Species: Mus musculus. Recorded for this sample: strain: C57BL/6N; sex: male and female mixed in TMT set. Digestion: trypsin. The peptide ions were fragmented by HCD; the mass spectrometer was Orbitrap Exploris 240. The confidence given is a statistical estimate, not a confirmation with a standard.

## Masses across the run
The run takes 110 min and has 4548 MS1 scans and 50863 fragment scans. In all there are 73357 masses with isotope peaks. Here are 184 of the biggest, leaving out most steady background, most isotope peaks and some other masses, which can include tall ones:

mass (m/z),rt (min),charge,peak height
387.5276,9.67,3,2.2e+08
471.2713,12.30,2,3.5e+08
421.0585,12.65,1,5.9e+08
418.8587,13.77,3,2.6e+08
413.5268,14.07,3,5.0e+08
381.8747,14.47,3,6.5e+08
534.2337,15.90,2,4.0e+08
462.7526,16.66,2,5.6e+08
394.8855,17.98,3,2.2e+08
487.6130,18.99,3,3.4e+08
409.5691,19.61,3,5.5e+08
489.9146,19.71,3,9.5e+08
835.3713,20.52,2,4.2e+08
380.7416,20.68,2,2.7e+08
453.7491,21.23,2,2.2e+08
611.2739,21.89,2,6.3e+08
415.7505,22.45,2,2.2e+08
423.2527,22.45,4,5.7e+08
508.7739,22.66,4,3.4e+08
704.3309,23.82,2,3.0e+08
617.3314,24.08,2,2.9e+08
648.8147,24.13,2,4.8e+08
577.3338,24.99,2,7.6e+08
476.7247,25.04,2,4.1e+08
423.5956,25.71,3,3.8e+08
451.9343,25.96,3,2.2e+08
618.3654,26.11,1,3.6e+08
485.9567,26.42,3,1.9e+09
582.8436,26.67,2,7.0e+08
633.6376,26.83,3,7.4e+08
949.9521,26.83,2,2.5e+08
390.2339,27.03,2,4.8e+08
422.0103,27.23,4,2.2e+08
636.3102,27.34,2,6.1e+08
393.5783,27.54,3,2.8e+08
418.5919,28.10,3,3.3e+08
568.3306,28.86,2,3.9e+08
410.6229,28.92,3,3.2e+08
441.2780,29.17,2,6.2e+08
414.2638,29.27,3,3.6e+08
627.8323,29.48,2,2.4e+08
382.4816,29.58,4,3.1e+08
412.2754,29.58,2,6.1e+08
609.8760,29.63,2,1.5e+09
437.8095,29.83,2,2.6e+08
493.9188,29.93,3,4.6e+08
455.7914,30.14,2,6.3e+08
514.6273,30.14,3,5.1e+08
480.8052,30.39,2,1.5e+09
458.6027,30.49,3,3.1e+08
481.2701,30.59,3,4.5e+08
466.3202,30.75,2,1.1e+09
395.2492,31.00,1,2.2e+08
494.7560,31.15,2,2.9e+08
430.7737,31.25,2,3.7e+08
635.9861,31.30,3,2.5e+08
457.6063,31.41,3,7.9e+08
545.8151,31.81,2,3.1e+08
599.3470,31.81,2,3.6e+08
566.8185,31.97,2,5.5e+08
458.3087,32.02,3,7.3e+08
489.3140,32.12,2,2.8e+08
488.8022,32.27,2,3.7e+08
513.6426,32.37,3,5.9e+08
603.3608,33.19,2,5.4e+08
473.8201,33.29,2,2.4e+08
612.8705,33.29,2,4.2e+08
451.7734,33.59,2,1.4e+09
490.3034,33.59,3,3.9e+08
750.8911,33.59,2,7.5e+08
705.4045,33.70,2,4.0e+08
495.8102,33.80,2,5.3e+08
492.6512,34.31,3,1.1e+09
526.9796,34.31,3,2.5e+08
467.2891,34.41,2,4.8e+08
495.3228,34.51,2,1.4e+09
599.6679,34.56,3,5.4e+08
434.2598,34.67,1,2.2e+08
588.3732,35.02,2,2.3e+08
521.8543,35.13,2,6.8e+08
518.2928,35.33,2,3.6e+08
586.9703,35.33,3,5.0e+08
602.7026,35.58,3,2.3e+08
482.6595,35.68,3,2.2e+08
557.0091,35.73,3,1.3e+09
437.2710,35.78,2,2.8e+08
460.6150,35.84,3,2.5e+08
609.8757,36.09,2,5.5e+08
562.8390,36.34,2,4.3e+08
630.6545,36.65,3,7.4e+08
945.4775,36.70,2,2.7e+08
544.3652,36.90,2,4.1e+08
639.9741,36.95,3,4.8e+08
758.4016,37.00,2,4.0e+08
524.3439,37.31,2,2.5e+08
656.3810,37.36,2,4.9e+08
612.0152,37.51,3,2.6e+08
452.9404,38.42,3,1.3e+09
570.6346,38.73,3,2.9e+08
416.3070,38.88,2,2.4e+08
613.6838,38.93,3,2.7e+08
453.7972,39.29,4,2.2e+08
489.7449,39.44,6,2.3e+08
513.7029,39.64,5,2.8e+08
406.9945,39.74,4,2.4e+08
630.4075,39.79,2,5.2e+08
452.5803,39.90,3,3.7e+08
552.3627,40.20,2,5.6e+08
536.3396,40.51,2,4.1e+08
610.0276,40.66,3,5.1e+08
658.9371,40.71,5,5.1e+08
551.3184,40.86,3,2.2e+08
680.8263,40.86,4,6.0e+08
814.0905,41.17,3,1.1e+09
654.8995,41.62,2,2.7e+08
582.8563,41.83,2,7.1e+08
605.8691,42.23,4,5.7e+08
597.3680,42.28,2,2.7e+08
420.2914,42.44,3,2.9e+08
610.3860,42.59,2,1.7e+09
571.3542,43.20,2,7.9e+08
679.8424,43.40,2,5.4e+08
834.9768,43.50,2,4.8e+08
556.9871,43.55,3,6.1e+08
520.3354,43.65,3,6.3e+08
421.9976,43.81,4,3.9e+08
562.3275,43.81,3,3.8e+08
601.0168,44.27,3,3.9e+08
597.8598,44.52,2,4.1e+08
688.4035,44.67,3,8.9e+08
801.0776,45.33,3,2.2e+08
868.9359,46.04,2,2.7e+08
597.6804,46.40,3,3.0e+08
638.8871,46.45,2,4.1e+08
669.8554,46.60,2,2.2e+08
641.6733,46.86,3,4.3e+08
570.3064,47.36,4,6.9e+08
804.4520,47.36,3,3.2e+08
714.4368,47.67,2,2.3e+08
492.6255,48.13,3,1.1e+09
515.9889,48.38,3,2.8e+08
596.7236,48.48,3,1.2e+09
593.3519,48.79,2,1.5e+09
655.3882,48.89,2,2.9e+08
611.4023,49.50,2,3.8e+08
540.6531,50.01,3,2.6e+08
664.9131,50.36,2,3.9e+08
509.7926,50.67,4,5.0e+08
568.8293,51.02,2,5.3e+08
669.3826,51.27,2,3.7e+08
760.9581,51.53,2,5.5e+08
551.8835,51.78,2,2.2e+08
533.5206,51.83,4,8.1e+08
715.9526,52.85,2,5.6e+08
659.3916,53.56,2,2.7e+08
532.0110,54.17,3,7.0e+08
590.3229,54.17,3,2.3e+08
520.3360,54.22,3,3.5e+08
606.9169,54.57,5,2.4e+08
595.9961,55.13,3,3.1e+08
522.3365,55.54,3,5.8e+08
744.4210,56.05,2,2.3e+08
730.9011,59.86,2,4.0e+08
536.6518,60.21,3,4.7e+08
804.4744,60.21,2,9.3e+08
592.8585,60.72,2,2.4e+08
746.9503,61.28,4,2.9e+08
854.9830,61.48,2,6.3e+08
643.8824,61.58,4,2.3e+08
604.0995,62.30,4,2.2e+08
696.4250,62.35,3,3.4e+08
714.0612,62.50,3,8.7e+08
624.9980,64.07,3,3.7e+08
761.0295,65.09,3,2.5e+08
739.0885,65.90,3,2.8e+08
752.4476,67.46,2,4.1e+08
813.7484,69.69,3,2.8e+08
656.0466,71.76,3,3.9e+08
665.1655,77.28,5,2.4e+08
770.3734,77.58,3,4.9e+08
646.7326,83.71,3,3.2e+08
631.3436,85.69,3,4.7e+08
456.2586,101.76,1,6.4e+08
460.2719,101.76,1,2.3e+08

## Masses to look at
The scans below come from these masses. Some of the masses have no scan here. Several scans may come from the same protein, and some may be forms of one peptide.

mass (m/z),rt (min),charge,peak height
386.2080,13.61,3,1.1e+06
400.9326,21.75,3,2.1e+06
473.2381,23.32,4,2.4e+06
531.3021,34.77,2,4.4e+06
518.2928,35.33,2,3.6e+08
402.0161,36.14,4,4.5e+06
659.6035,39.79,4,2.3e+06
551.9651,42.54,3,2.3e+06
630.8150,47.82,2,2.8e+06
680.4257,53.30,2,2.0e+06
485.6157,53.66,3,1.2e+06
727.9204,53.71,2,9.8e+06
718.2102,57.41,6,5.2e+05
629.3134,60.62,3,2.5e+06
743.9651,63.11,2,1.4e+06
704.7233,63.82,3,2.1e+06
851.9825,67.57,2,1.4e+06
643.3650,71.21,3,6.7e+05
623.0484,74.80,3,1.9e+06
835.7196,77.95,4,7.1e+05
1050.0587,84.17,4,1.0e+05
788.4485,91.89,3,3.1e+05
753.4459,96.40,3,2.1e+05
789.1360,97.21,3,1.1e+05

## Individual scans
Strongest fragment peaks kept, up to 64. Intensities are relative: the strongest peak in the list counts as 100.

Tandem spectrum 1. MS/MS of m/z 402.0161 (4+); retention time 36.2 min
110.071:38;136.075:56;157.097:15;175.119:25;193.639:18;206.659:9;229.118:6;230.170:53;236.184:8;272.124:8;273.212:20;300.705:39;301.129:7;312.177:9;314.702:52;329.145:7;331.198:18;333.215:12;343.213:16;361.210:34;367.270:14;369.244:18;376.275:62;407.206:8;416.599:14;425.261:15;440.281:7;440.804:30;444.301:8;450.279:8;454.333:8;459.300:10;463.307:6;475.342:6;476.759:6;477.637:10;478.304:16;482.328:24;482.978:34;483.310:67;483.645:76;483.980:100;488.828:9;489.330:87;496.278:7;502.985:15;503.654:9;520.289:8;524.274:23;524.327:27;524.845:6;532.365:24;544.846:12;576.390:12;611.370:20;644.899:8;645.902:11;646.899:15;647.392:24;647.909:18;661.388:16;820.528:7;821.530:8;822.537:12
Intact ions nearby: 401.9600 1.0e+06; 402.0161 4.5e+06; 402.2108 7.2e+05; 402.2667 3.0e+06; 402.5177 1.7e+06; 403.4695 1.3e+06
Fragment assignments: 376.28 y1; 367.27 y2^2; 440.80 y3^2; 489.33 y4^2; 193.64 b1^2; 314.70 b3^2; 544.85 y5-H2O^2; 482.33 b2-NH3; 611.37 b3-NH3; 230.17 cleaved tag
Possible peptides:
1. [+229.1629]-RLEPFK[+229.1629]K[+229.1629] [0.99]

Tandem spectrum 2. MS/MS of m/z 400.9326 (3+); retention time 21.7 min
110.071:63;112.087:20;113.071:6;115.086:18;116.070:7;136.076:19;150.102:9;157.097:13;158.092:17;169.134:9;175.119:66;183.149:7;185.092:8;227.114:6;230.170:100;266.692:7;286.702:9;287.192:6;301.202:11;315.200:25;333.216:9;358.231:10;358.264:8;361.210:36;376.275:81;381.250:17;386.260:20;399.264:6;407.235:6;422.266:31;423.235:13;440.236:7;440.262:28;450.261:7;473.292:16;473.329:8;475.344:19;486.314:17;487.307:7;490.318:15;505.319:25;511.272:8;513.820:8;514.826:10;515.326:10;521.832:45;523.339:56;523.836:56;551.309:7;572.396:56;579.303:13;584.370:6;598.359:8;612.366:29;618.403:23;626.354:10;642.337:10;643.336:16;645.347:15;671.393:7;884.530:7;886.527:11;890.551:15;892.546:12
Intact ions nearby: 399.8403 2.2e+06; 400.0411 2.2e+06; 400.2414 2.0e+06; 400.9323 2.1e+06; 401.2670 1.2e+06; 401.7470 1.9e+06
Fragment assignments: 376.28 y1; 475.34 y2; 572.40 y3; 286.70 y3^2; 287.19 b1; 386.26 b2; 473.29 b3; 315.20 b4^2; 399.26 y5-H2O^2; 612.37 b4-NH3; 358.26 a2; 440.26 internal VSRP; 112.09 R-NH3 immonium; 230.17 cleaved tag
Possible peptides:
1. [+229.1629]-GVSRPVK[+229.1629] [0.99]

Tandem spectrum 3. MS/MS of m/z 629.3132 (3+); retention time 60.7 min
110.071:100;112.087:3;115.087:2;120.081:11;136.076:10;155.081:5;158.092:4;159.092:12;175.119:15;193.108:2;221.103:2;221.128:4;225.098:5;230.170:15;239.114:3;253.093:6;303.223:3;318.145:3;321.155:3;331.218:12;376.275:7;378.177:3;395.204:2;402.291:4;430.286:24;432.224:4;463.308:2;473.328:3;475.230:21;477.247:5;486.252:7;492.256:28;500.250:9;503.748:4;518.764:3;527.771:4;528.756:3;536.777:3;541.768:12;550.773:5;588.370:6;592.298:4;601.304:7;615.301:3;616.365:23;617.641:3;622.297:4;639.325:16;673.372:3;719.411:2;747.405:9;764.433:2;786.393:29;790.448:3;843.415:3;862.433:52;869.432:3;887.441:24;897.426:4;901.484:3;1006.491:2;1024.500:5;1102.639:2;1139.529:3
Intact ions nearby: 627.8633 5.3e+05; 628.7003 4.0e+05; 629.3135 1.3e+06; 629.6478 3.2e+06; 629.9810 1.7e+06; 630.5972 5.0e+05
Fragment assignments: 175.12 y1; 395.20 y3; 492.26 y4; 639.33 y5; 786.39 y6; 887.44 y7; 1024.50 y8; 1139.53 y9; 331.22 b1; 430.29 b2; 616.37 b3; 747.41 b4; 862.43 b5; 500.25 b6^2; 550.77 b7^2; 158.09 y1-NH3; 321.16 y2-NH3; 378.18 y3-NH3; 475.23 y4-NH3; 622.30 y5-NH3; 869.43 y7-H2O; 1006.49 y8-H2O; 503.75 y8-H2O^2; 541.77 b7-H2O^2; 615.30 b8-H2O^2; 303.22 a1; 402.29 a2; 588.37 a3; 719.41 a4; 155.08 internal PG; 221.10 internal HT-H2O; 225.10 internal DH-CO; 239.11 internal HT; 253.09 internal DH; 318.15 internal PGY; 110.07 H immonium; 112.09 R-NH3 immonium; 120.08 F immonium; 136.08 Y immonium; 159.09 W immonium; 230.17 cleaved tag
Possible peptides:
1. [+229.1629]-TVWMDHTFFPGYR [0.99]

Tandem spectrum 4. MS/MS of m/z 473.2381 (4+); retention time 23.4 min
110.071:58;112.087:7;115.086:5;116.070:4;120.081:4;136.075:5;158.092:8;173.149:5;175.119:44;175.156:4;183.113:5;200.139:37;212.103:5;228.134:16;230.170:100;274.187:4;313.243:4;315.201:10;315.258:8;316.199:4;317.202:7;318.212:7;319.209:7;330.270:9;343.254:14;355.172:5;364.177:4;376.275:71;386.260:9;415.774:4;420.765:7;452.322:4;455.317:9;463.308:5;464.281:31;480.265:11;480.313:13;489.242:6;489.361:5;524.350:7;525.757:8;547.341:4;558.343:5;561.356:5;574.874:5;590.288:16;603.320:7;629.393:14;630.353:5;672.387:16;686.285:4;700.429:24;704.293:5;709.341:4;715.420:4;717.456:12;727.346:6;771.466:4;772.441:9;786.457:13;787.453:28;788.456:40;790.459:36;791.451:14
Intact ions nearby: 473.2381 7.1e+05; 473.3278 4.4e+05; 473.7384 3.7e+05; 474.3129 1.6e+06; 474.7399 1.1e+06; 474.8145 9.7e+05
Fragment assignments: 175.12 y1; 489.24 y4; 590.29 y5; 727.35 y6; 364.18 y6^2; 343.25 b1; 480.31 b2; 525.76 b7^2; 158.09 y1-NH3; 709.34 y6-H2O; 355.17 y6-H2O^2; 315.26 a1; 452.32 a2; 110.07 H immonium; 112.09 R-NH3 immonium; 230.17 cleaved tag
Possible peptides:
1. [+229.1629]-LHPNDEDIHTANER [0.99]

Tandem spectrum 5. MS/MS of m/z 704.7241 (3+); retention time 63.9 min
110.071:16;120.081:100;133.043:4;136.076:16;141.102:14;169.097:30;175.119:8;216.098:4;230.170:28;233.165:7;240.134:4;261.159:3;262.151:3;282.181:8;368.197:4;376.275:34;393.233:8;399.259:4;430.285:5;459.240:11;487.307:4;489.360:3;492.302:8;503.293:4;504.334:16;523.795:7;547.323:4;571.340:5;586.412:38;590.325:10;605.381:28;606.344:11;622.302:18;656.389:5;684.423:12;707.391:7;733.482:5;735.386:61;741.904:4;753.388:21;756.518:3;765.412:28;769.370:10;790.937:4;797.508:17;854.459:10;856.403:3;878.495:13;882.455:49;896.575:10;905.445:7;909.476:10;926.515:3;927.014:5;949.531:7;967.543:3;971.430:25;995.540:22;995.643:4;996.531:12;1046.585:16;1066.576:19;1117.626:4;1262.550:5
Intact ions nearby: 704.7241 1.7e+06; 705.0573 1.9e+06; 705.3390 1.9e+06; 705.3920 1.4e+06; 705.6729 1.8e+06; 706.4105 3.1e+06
Fragment assignments: 376.28 y1; 504.33 y2; 605.38 y3; 765.41 y4; 878.50 y5; 949.53 y6; 1046.59 y7; 523.80 y7^2; 1117.63 y8; 393.23 b1; 492.30 b2; 606.34 b3; 735.39 b4; 882.46 b5; 995.54 b6; 1066.58 b7; 487.31 y2-NH3; 707.39 a4; 854.46 a5; 967.54 a6; 141.10 internal AP-CO; 169.10 internal AP; 233.17 internal FL-CO; 240.13 internal APA; 261.16 internal FL; 282.18 internal LAP; 120.08 F immonium; 133.04 C(cam) immonium; 136.08 Y immonium; 230.17 cleaved tag
Possible peptides:
1. [+229.1629]-YVNEFLAPALC[+57.0215]TQK[+229.1629] [0.99]

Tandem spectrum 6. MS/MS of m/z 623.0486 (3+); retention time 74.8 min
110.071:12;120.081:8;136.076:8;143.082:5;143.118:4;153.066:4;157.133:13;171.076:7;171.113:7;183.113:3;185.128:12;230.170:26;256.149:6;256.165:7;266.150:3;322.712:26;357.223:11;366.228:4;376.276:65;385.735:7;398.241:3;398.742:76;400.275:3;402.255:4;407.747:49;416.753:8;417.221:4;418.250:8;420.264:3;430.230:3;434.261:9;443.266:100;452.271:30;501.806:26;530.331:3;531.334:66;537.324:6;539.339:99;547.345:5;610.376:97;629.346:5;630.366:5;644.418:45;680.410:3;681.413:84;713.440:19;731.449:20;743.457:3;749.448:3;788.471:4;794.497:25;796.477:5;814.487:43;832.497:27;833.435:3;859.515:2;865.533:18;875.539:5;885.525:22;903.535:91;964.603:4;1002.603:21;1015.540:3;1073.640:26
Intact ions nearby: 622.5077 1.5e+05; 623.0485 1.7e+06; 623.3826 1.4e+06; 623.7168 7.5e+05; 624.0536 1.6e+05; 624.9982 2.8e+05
Fragment assignments: 376.28 y1; 539.34 y2; 610.38 y3; 681.41 y4; 794.50 y5; 865.53 y6; 964.60 y7; 418.25 b2; 531.33 b3; 644.42 b4; 731.45 b5; 832.50 b6; 903.54 b7; 1002.60 b8; 1073.64 b9; 713.44 b5-H2O; 814.49 b6-H2O; 885.53 b7-H2O; 875.54 a7; 143.08 internal AA; 143.12 internal AV-CO; 157.13 internal AL-CO; 171.11 internal AV; 185.13 internal AL; 256.17 internal ALA; 136.08 Y immonium; 230.17 cleaved tag
Possible peptides:
1. [+229.1629]-STLISTAVALAAYK[+229.1629] [0.99]

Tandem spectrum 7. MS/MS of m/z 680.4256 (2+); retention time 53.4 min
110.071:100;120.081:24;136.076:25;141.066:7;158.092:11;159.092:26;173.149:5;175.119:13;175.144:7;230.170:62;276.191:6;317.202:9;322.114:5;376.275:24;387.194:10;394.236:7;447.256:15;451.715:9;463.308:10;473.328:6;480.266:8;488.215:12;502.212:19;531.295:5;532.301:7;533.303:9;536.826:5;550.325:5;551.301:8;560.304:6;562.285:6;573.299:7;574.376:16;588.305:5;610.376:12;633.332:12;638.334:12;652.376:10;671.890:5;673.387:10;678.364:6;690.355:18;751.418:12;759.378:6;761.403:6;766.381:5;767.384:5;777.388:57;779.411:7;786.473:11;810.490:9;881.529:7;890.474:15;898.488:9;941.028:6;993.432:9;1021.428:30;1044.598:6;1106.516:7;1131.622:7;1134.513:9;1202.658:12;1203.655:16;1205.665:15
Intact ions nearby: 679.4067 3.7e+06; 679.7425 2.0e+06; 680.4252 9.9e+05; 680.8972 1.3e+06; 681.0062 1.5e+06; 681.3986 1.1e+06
Fragment assignments: 376.28 y1; 574.38 y3; 560.30 b3; 673.39 b4; 786.47 b5; 230.17 cleaved tag
Possible peptides:
1. [+229.1629]-GLC[+57.0215]IIPTK[+229.1629] [0.90]

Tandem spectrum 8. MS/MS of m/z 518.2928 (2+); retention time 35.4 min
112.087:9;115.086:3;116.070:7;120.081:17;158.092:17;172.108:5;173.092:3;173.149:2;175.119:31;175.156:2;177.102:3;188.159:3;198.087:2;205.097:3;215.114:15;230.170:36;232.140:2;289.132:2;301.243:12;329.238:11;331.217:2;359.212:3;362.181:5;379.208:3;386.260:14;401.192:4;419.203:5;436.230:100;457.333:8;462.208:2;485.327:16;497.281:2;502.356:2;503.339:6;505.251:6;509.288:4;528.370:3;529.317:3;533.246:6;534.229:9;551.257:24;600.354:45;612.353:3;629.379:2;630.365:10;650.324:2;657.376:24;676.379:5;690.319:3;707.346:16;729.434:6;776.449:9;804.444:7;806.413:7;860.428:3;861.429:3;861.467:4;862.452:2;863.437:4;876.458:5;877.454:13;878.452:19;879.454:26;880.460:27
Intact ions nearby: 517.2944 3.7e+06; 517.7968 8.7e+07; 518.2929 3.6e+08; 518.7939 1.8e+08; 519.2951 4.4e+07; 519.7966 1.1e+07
Fragment assignments: nothing assigned
Possible peptides: no confident match

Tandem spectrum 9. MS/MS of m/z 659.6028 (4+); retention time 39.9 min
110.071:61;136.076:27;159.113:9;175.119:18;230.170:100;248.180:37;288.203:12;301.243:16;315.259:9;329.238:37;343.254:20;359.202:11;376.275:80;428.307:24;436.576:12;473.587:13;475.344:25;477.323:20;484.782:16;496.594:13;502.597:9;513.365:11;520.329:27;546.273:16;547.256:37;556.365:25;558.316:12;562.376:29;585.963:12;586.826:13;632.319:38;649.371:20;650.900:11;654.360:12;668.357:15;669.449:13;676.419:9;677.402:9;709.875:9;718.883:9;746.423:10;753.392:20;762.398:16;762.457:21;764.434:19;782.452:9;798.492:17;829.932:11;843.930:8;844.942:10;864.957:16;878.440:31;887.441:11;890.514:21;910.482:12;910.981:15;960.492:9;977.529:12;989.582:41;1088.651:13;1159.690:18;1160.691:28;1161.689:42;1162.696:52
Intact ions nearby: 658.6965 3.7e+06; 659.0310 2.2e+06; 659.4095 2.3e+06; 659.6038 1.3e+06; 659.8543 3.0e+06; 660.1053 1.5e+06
Fragment assignments: 376.28 y1; 475.34 y2; 562.38 y3; 676.42 y4; 484.78 b4^2; 558.32 b5^2; 586.83 b6^2; 668.36 b7^2; 718.88 b8^2; 762.40 b9^2; 843.93 b10^2; 887.44 b11^2; 746.42 y5-NH3; 709.88 b8-H2O^2; 753.39 b9-H2O^2; 878.44 b11-H2O^2; 110.07 H immonium; 136.08 Y immonium; 230.17 cleaved tag
Possible peptides:
1. [+229.1629]-EDK[+229.1629]HFGYTSYSVSNSVK[+229.1629] [0.99]
Probable second peptide in the scan: [+229.1629]-VVQLEGSK[+229.1629]/2 at m/z 659.41, with 428.31 b2; 520.33 y3; 556.37 b3; 649.37 y4; 669.45 b4; 762.46 y5; 798.49 b5; 890.51 y6; 989.58 y7

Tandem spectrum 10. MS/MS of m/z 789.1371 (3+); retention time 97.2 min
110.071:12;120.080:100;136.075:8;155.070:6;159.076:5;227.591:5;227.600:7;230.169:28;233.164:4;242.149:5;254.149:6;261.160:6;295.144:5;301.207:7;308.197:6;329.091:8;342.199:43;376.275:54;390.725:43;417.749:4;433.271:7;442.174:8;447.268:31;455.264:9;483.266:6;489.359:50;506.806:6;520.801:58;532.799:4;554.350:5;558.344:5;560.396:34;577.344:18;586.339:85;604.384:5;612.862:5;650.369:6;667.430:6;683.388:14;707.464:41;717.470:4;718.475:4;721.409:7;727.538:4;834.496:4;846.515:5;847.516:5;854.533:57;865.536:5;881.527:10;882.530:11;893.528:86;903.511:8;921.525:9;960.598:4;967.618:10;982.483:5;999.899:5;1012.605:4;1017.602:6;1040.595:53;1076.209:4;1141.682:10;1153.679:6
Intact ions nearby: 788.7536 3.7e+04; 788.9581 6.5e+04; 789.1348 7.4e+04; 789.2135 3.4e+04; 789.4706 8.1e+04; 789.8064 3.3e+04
Fragment assignments: 376.28 y1; 489.36 y2; 560.40 y3; 707.46 y4; 854.53 y5; 967.62 y6; 1141.68 y8; 301.21 b1; 586.34 b4; 683.39 b5; 893.53 b7; 1040.60 b8; 1153.68 b9; 881.53 y14-H2O^2; 558.34 a4; 865.54 a7; 1012.61 a8; 159.08 internal AS; 233.16 internal LF-CO; 261.16 internal LF; 295.14 internal FF; 308.20 internal PPL; 455.26 internal PPLF; 120.08 F immonium; 230.17 cleaved tag
Possible peptides:
1. [+229.1629]-AVGEPPLFLASSIFFAIK[+229.1629] [0.99]

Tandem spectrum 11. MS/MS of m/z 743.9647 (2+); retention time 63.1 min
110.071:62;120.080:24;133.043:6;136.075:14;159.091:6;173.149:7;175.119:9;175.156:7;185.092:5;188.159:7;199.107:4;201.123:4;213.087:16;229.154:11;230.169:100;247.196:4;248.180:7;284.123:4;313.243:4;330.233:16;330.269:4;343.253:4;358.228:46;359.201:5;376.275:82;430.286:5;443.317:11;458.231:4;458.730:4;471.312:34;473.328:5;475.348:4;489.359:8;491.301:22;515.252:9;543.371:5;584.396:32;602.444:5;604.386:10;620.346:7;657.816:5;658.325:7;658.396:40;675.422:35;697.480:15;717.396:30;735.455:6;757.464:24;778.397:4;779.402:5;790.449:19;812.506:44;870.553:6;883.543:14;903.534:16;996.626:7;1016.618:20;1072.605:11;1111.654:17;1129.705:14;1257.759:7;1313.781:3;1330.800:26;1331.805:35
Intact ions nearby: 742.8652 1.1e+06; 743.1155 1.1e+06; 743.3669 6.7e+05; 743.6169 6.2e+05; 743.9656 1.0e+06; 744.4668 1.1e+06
Fragment assignments: 376.28 y1; 491.30 y2; 604.39 y3; 903.53 y6; 1016.62 y7; 1129.71 y8; 358.23 b1; 471.31 b2; 584.40 b3; 883.54 b6; 996.63 b7; 1111.65 b8; 330.23 a1; 443.32 a2; 735.46 p-NH3^2; 230.17 cleaved tag
Possible peptides:
1. [+229.1629]-QLLADLIDK[+229.1629] [0.99]

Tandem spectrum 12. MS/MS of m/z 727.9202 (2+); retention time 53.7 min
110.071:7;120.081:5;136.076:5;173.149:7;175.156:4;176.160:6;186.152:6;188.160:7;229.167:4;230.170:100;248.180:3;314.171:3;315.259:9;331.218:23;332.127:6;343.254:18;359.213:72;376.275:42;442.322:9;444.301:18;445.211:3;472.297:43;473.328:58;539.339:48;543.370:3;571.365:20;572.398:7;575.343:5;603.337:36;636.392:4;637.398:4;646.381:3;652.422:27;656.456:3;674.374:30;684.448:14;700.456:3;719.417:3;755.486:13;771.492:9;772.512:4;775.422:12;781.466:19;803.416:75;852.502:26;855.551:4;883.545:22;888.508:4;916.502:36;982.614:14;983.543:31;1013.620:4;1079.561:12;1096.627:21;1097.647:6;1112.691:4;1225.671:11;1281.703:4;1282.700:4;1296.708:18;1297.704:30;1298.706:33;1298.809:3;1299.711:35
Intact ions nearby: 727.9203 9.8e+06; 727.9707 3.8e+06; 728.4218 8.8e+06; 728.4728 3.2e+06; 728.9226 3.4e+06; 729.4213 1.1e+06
Fragment assignments: 376.28 y1; 539.34 y2; 652.42 y3; 781.47 y4; 852.50 y5; 983.54 y6; 1096.63 y7; 359.21 b1; 472.30 b2; 603.34 b3; 674.37 b4; 803.42 b5; 916.50 b6; 1079.56 b7; 331.22 a1; 444.30 a2; 575.34 a3; 646.38 a4; 775.42 a5; 888.51 a6; 314.17 internal AEI; 332.13 internal MAE; 445.21 internal IMAE; 136.08 Y immonium; 230.17 cleaved tag
Possible peptides:
1. [+229.1629]-EIMAEIYK[+229.1629] [0.99]
Probable second peptide in the scan: [+229.1629]-LVEIAQVPK[+229.1629]/2 at m/z 727.97, with 442.32 b2; 473.33 y2; 571.37 b3; 572.40 y3; 684.45 b4; 700.46 y4; 755.49 b5; 771.49 y5; 883.55 b6; 982.61 b7; 1013.62 y7; 1112.69 y8

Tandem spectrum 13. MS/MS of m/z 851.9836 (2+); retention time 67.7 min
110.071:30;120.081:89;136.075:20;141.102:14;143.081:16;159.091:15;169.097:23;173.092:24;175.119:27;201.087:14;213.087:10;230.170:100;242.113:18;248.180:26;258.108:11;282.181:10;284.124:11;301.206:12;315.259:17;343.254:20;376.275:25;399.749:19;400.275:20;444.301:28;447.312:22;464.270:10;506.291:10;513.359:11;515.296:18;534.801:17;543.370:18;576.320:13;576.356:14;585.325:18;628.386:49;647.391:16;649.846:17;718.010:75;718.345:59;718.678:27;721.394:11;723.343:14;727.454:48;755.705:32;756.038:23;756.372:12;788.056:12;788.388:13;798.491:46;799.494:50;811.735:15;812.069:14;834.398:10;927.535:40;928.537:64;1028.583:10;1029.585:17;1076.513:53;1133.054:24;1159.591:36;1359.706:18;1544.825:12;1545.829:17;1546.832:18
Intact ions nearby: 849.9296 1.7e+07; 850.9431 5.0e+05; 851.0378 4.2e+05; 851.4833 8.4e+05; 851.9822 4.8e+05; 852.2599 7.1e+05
Fragment assignments: nothing assigned
Possible peptides: not identified

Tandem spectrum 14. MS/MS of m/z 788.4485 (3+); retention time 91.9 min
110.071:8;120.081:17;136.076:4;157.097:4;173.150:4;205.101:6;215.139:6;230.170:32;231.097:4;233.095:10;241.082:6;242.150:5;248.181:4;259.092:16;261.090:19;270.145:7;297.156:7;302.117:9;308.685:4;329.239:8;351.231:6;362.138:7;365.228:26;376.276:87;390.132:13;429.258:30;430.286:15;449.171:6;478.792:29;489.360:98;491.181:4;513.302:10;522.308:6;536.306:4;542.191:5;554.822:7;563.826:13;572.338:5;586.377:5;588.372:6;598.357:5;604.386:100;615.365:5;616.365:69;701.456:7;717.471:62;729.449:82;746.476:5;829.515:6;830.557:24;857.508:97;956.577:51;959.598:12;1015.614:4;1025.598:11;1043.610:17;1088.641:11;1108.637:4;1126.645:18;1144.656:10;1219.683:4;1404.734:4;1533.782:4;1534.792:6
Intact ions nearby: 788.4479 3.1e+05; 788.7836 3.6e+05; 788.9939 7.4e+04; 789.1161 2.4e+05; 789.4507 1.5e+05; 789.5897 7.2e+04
Fragment assignments: 376.28 y1; 489.36 y2; 604.39 y3; 717.47 y4; 830.56 y5; 959.60 y6; 1088.64 y7; 1219.68 y8; 329.24 b1; 430.29 b2; 616.37 b3; 729.45 b4; 857.51 b5; 956.58 b6; 1043.61 b7; 1144.66 b8; 1404.73 b10; 1533.78 b11; 586.38 y3-H2O; 536.31 y7-NH3^2; 598.36 b3-H2O; 1025.60 b7-H2O; 1126.65 b8-H2O; 588.37 a3; 701.46 a4; 829.52 a5; 1015.61 a7; 205.10 internal TM-CO; 231.10 internal EE-CO; 233.10 internal TM; 241.08 internal EE-H2O; 242.15 internal IQ; 259.09 internal EE; 261.09 internal ME; 362.14 internal TME; 390.13 internal MEE; 449.17 internal STME; 491.18 internal TMEE; 230.17 cleaved tag; 1534.79 b11 iso1
Possible peptides:
1. [+229.1629]-VTWIQVSTMEELLDLK[+229.1629] [0.99]

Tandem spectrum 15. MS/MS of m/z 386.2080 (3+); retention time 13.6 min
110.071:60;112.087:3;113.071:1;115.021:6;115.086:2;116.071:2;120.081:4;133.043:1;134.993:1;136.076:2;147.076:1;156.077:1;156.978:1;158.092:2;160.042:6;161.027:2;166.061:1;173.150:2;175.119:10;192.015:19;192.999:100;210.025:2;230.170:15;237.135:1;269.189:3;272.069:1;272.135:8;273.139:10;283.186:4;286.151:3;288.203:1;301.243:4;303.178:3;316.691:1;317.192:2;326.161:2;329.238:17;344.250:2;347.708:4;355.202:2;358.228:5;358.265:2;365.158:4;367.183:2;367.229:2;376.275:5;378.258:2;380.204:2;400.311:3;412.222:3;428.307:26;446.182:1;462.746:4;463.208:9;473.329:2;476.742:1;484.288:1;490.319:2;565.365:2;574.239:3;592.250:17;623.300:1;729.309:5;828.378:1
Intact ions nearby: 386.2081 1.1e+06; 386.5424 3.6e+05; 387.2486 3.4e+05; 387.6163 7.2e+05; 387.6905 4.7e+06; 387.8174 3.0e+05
Fragment assignments: 175.12 y1; 303.18 y2; 463.21 y3; 592.25 y4; 729.31 y5; 365.16 y5^2; 828.38 y6; 329.24 b1; 428.31 b2; 565.37 b3; 283.19 b3^2; 347.71 b4^2; 158.09 y1-NH3; 286.15 y2-NH3; 446.18 y3-NH3; 574.24 y4-H2O; 301.24 a1; 400.31 a2; 380.20 p-H2O^3; 237.14 internal VH; 110.07 H immonium; 112.09 R-NH3 immonium; 133.04 C(cam) immonium; 230.17 cleaved tag
Possible peptides:
1. [+229.1629]-VVHEC[+57.0215]QR [0.99]

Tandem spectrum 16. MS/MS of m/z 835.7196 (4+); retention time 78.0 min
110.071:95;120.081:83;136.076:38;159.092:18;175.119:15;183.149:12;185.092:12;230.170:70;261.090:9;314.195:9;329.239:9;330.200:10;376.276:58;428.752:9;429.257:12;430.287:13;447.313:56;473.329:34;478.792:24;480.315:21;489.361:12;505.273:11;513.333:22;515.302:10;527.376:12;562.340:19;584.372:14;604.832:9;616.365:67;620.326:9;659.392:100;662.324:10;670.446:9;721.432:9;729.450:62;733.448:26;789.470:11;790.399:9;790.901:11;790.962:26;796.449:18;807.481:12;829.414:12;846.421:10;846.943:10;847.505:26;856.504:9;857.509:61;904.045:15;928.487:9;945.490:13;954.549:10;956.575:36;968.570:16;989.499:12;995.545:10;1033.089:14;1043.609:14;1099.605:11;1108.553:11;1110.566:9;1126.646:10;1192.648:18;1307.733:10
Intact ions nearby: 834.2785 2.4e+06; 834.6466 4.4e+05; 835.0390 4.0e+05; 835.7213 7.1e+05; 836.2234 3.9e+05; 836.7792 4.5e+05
Compared with scan 14, the neutral mass is about 976.53 Da heavier. The peaks in common include that scan's b1, b2, b3, b4, b5, b6, b7 and y1.
Fragment assignments: 376.28 y1; 447.31 y2; 562.34 y3; 659.39 y4; 330.20 y4^2; 796.45 y5; 995.55 y7; 733.45 y9^2; 790.96 y10^2; 847.51 y11^2; 904.05 y12^2; 968.57 y13^2; 1033.09 y14^2; 1192.65 y17^2; 329.24 b1; 430.29 b2; 616.37 b3; 729.45 b4; 857.51 b5; 956.58 b6; 1043.61 b7; 1126.65 b8-H2O; 261.09 internal ME; 670.45 internal LK[+229.1629]AQ; 110.07 H immonium; 159.09 W immonium; 230.17 cleaved tag
Possible peptides:
1. [+229.1629]-VTWIQVSTMEELLDLK[+229.1629]AQHPDAK[+229.1629] [0.99]

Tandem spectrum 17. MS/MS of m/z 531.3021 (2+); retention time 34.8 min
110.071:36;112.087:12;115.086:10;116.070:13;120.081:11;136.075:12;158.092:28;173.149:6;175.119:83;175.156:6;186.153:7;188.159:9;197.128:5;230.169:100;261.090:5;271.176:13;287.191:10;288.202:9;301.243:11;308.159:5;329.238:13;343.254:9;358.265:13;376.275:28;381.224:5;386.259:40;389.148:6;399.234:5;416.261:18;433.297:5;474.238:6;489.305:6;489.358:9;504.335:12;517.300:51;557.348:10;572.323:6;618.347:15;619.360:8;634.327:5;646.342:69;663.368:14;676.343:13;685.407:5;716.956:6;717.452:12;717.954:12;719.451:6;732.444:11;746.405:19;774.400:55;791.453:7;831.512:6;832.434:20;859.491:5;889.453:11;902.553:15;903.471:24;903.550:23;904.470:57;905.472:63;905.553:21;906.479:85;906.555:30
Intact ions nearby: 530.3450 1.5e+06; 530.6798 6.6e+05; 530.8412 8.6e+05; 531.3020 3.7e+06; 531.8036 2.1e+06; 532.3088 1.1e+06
Fragment assignments: 175.12 y1; 288.20 y2; 416.26 y3; 676.34 y5; 287.19 b1; 386.26 b2; 517.30 b3; 646.34 b4; 774.40 b5; 158.09 y1-NH3; 271.18 y2-NH3; 399.23 y3-NH3; 358.27 a2; 489.31 a3; 618.35 a4; 746.41 a5; 389.15 internal MEQ; 112.09 R-NH3 immonium; 230.17 cleaved tag
Possible peptides:
1. [+229.1629]-GVMEQLR [0.99]

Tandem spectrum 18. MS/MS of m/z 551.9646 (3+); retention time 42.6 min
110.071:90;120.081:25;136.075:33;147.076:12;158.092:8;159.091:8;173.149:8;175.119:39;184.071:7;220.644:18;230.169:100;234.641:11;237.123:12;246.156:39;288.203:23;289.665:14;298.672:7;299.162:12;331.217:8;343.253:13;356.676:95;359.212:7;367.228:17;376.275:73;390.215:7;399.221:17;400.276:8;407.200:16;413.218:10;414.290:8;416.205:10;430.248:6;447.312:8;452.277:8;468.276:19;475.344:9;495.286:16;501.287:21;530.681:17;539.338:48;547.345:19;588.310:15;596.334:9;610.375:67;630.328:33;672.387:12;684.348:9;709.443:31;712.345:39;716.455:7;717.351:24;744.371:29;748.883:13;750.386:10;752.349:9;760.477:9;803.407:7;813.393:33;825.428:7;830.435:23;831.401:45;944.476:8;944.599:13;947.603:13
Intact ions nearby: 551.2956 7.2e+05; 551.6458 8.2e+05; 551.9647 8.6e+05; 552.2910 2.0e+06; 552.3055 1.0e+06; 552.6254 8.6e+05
Fragment assignments: 376.28 y1; 539.34 y2; 610.38 y3; 400.28 b2; 547.35 b3; 399.22 b5-H2O^2; 110.07 H immonium; 120.08 F immonium; 136.08 Y immonium; 230.17 cleaved tag
Possible peptides:
1. [+229.1629]-AVFHMDNAYK[+229.1629] [0.95]

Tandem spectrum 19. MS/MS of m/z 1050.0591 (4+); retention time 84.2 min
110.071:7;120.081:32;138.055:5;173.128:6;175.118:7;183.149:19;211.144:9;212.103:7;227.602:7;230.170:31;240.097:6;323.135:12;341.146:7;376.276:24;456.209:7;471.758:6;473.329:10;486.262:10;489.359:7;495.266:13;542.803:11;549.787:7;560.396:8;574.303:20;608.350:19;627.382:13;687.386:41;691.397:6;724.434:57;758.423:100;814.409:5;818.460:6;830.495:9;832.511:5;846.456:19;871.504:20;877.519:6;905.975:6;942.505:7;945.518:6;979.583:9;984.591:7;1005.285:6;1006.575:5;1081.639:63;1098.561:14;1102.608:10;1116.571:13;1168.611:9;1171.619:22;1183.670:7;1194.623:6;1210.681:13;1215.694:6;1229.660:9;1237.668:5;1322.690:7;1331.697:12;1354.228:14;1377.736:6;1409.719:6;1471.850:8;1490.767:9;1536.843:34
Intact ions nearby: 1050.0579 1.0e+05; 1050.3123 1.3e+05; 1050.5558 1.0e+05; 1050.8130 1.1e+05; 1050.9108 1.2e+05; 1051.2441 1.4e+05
Fragment assignments: 175.12 y1; 627.38 y5; 724.43 y6; 871.50 y7; 984.59 y8; 1081.64 y9; 1210.68 y10; 1536.84 y13; 1183.67 y18^2; 1354.23 y21^2; 574.30 b3; 687.39 b4; 758.42 b5; 942.51 b7; 1116.57 b9; 1229.66 b10; 1490.77 b12; 1168.61 b17^2; 1098.56 b9-H2O; 1322.69 b20-NH3^2; 183.15 internal PL-CO; 211.14 internal PL; 212.10 internal NP; 323.14 internal NPE-H2O; 341.15 internal NPE; 456.21 internal PTQE; 846.46 internal PEDFK[+229.1629]; 120.08 F immonium; 230.17 cleaved tag
Possible peptides:
1. [+229.1629]-DQTIAPSSSLFNPEDFK[+229.1629]PLDPTQEPIFPPELLR [0.99]
Probable second peptide in the scan: [+229.1629]-FISNPNSIILAVTAANTDMATSEALK[+229.1629]/3 at m/z 1050.91, with 376.28 y1; 489.36 y2; 560.40 y3; 691.40 b4; 877.52 y6; 1102.61 b8; 1194.62 y9; 1215.69 b9; 1409.72 y11

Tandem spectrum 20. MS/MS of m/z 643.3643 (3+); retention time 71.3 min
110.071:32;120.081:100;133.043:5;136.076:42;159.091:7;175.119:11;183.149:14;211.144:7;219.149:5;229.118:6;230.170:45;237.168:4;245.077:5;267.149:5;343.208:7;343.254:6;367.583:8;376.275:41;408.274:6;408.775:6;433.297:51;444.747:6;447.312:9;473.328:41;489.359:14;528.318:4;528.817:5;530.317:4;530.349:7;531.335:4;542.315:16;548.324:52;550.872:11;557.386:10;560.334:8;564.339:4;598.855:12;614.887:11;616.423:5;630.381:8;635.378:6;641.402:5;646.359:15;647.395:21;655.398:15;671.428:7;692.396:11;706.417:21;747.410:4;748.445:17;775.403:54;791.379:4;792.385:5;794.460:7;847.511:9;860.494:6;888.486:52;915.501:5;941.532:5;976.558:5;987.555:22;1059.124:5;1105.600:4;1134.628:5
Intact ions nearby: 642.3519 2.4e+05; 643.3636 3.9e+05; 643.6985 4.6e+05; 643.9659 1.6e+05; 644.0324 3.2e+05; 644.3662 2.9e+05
Fragment assignments: 376.28 y1; 433.30 y2; 548.32 y3; 647.40 y4; 794.46 y5; 941.53 y6; 531.34 b3; 646.36 b4; 775.40 b5; 888.49 b6; 987.56 b7; 1134.63 b8; 530.32 y3-H2O; 747.41 a5; 860.49 a6; 245.08 internal DE; 120.08 F immonium; 230.17 cleaved tag
Possible peptides:
1. [+229.1629]-TTVDELVFFVN[+0.9840]GK[+229.1629] [0.99]

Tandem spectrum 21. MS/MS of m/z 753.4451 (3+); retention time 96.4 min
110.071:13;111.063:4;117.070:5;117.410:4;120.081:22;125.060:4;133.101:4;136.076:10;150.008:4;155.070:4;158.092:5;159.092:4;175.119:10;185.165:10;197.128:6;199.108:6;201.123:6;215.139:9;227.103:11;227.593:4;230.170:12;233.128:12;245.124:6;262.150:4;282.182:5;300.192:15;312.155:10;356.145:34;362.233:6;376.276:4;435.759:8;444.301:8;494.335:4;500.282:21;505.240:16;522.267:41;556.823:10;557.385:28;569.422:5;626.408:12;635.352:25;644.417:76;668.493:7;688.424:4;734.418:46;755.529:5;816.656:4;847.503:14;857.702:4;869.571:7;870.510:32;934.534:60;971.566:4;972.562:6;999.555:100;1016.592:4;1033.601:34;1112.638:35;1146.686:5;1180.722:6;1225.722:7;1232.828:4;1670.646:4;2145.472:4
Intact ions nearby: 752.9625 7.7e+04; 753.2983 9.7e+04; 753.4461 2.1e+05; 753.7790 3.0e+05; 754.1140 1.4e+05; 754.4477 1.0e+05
Fragment assignments: 175.12 y1; 262.15 y2; 522.27 y4; 635.35 y5; 734.42 y6; 847.50 y7; 934.53 y8; 1033.60 y9; 1146.69 y10; 444.30 b2; 557.39 b3; 644.42 b4; 870.51 b6; 999.56 b7; 1112.64 b8; 1225.72 b9; 158.09 y1-NH3; 245.12 y2-NH3; 505.24 y4-NH3; 626.41 b4-H2O; 971.57 a7; 199.11 internal PE-CO; 201.12 internal LS; 227.10 internal PE; 282.18 internal LVS-H2O; 300.19 internal LVS; 356.15 internal PEE; 136.08 Y immonium; 230.17 cleaved tag
Possible peptides:
1. [+229.1629]-TLLSPEEILVSIVIPYSR [0.99]

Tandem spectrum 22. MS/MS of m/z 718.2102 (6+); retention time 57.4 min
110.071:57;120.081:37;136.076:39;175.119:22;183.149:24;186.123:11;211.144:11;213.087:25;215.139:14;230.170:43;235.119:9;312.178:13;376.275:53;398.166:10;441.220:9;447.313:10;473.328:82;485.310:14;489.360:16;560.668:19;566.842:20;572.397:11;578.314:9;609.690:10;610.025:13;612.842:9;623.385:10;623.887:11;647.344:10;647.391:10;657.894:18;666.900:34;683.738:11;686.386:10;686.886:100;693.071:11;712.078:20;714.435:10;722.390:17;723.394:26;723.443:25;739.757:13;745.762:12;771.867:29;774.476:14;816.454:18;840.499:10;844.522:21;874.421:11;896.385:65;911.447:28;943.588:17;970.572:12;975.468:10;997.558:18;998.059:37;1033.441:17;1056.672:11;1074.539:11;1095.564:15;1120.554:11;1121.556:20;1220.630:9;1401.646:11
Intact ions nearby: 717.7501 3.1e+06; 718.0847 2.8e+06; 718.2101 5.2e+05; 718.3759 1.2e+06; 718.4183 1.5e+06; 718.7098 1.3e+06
Fragment assignments: 175.12 y1; 312.18 y2; 441.22 y3; 896.39 y7; 1033.44 y8; 771.87 y13^2; 485.31 b5^2; 566.84 b6^2; 623.39 b7^2; 666.90 b8^2; 723.44 b9^2; 840.50 b11^2; 560.67 b11^3; 609.69 b12^3; 970.57 b13^2; 647.39 b13^3; 693.07 b14^3; 745.76 b16^3; 816.45 b18^3; 657.89 b8-H2O^2; 714.44 b9-H2O^2; 110.07 H immonium; 120.08 F immonium; 136.08 Y immonium; 230.17 cleaved tag; 610.03 b12^3 iso1; 623.89 b7^2 iso1
Possible peptides:
1. [+229.1629]-EGK[+229.1629]PVYISLPHFLHASPDVSEPIEGLHPNEDEHR [0.99]

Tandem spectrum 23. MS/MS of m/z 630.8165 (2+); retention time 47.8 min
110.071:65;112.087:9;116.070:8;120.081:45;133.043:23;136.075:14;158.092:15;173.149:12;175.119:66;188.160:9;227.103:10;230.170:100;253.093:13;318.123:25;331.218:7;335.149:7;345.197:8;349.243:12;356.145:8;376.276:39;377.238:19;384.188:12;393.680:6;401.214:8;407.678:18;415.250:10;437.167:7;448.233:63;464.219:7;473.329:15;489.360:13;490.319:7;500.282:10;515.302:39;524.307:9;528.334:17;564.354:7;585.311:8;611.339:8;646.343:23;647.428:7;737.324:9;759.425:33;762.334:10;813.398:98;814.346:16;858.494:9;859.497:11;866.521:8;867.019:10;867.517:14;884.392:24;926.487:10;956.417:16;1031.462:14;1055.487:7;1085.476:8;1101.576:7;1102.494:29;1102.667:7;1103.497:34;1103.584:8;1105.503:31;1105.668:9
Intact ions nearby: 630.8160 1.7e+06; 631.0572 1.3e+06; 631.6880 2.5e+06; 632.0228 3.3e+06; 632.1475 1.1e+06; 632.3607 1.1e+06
Fragment assignments: 175.12 y1; 335.15 y2; 448.23 y3; 737.32 y6; 884.39 y7; 377.24 b1; 524.31 b2; 611.34 b3; 813.40 b5; 926.49 b6; 158.09 y1-NH3; 318.12 y2-NH3; 349.24 a1; 437.17 internal FSSD; 112.09 R-NH3 immonium; 120.08 F immonium; 133.04 C(cam) immonium; 230.17 cleaved tag
Possible peptides:
1. [+229.1629]-FFSSDIC[+57.0215]R [0.99]

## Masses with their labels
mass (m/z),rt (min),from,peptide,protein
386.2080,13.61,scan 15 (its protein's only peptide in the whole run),[+229.1629]-VVHEC[+57.0215]QR,Clca3a2 (rests on one peptide)
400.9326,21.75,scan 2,[+229.1629]-GVSRPVK[+229.1629],Eno1
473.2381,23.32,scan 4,[+229.1629]-LHPNDEDIHTANER,Asl
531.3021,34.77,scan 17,[+229.1629]-GVMEQLR,Xdh
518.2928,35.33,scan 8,unknown,-
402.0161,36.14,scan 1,[+229.1629]-RLEPFK[+229.1629]K[+229.1629],Xdh
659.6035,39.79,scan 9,[+229.1629]-EDK[+229.1629]HFGYTSYSVSNSVK[+229.1629],Ctsb
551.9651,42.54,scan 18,[+229.1629]-AVFHMDNAYK[+229.1629],Xdh
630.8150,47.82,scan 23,[+229.1629]-FFSSDIC[+57.0215]R,Cd36
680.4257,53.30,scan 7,[+229.1629]-GLC[+57.0215]IIPTK[+229.1629],Xdh
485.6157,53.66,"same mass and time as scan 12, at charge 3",[+229.1629]-EIMAEIYK[+229.1629],Ctsb
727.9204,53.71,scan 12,[+229.1629]-EIMAEIYK[+229.1629],Ctsb
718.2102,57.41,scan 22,[+229.1629]-EGK[+229.1629]PVYISLPHFLHASPDVSEPIEGLHPNEDEHR,Cd36
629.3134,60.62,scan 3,[+229.1629]-TVWMDHTFFPGYR,Xdh
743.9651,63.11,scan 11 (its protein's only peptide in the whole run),[+229.1629]-QLLADLIDK[+229.1629],Plxna4 (rests on one peptide)
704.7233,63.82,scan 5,[+229.1629]-YVNEFLAPALC[+57.0215]TQK[+229.1629],Eno1
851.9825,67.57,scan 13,unknown,-
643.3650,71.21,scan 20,[+229.1629]-TTVDELVFFVN[+0.9840]GK[+229.1629],Xdh
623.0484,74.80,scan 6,[+229.1629]-STLISTAVALAAYK[+229.1629],Xdh
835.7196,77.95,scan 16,[+229.1629]-VTWIQVSTMEELLDLK[+229.1629]AQHPDAK[+229.1629],Xdh
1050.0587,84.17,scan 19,[+229.1629]-DQTIAPSSSLFNPEDFK[+229.1629]PLDPTQEPIFPPELLR,Xdh
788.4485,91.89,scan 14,[+229.1629]-VTWIQVSTMEELLDLK[+229.1629],Xdh
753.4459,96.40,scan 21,[+229.1629]-TLLSPEEILVSIVIPYSR,Xdh
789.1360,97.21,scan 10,[+229.1629]-AVGEPPLFLASSIFFAIK[+229.1629],Xdh

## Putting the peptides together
- Scans 1, 3, 6, 7, 10, 14, 16, 17, 18, 19, 20 and 21: 12 peptides of Xanthine dehydrogenase/oxidase (Xdh, Q00519). These scans cover residues 4-16, 188-220, 236-258, 331-337, 384-396, 398-415, 808-821, 884-893, 1000-1007, 1103-1109 and 1261-1278 of its 1335 residues.
- Scans 2 and 5: 2 peptides of phosphopyruvate hydratase (Eno1, B0QZL1). These scans cover residues 61-81 of its 221 residues.
- Scans 9 and 12: 2 peptides of Cathepsin B (Ctsb, P10605). These scans cover residues 221-245 of its 339 residues.
- Scans 22 and 23: 2 peptides of Platelet glycoprotein 4 (Cd36, Q08857). These scans cover residues 266-273 and 335-368 of its 472 residues.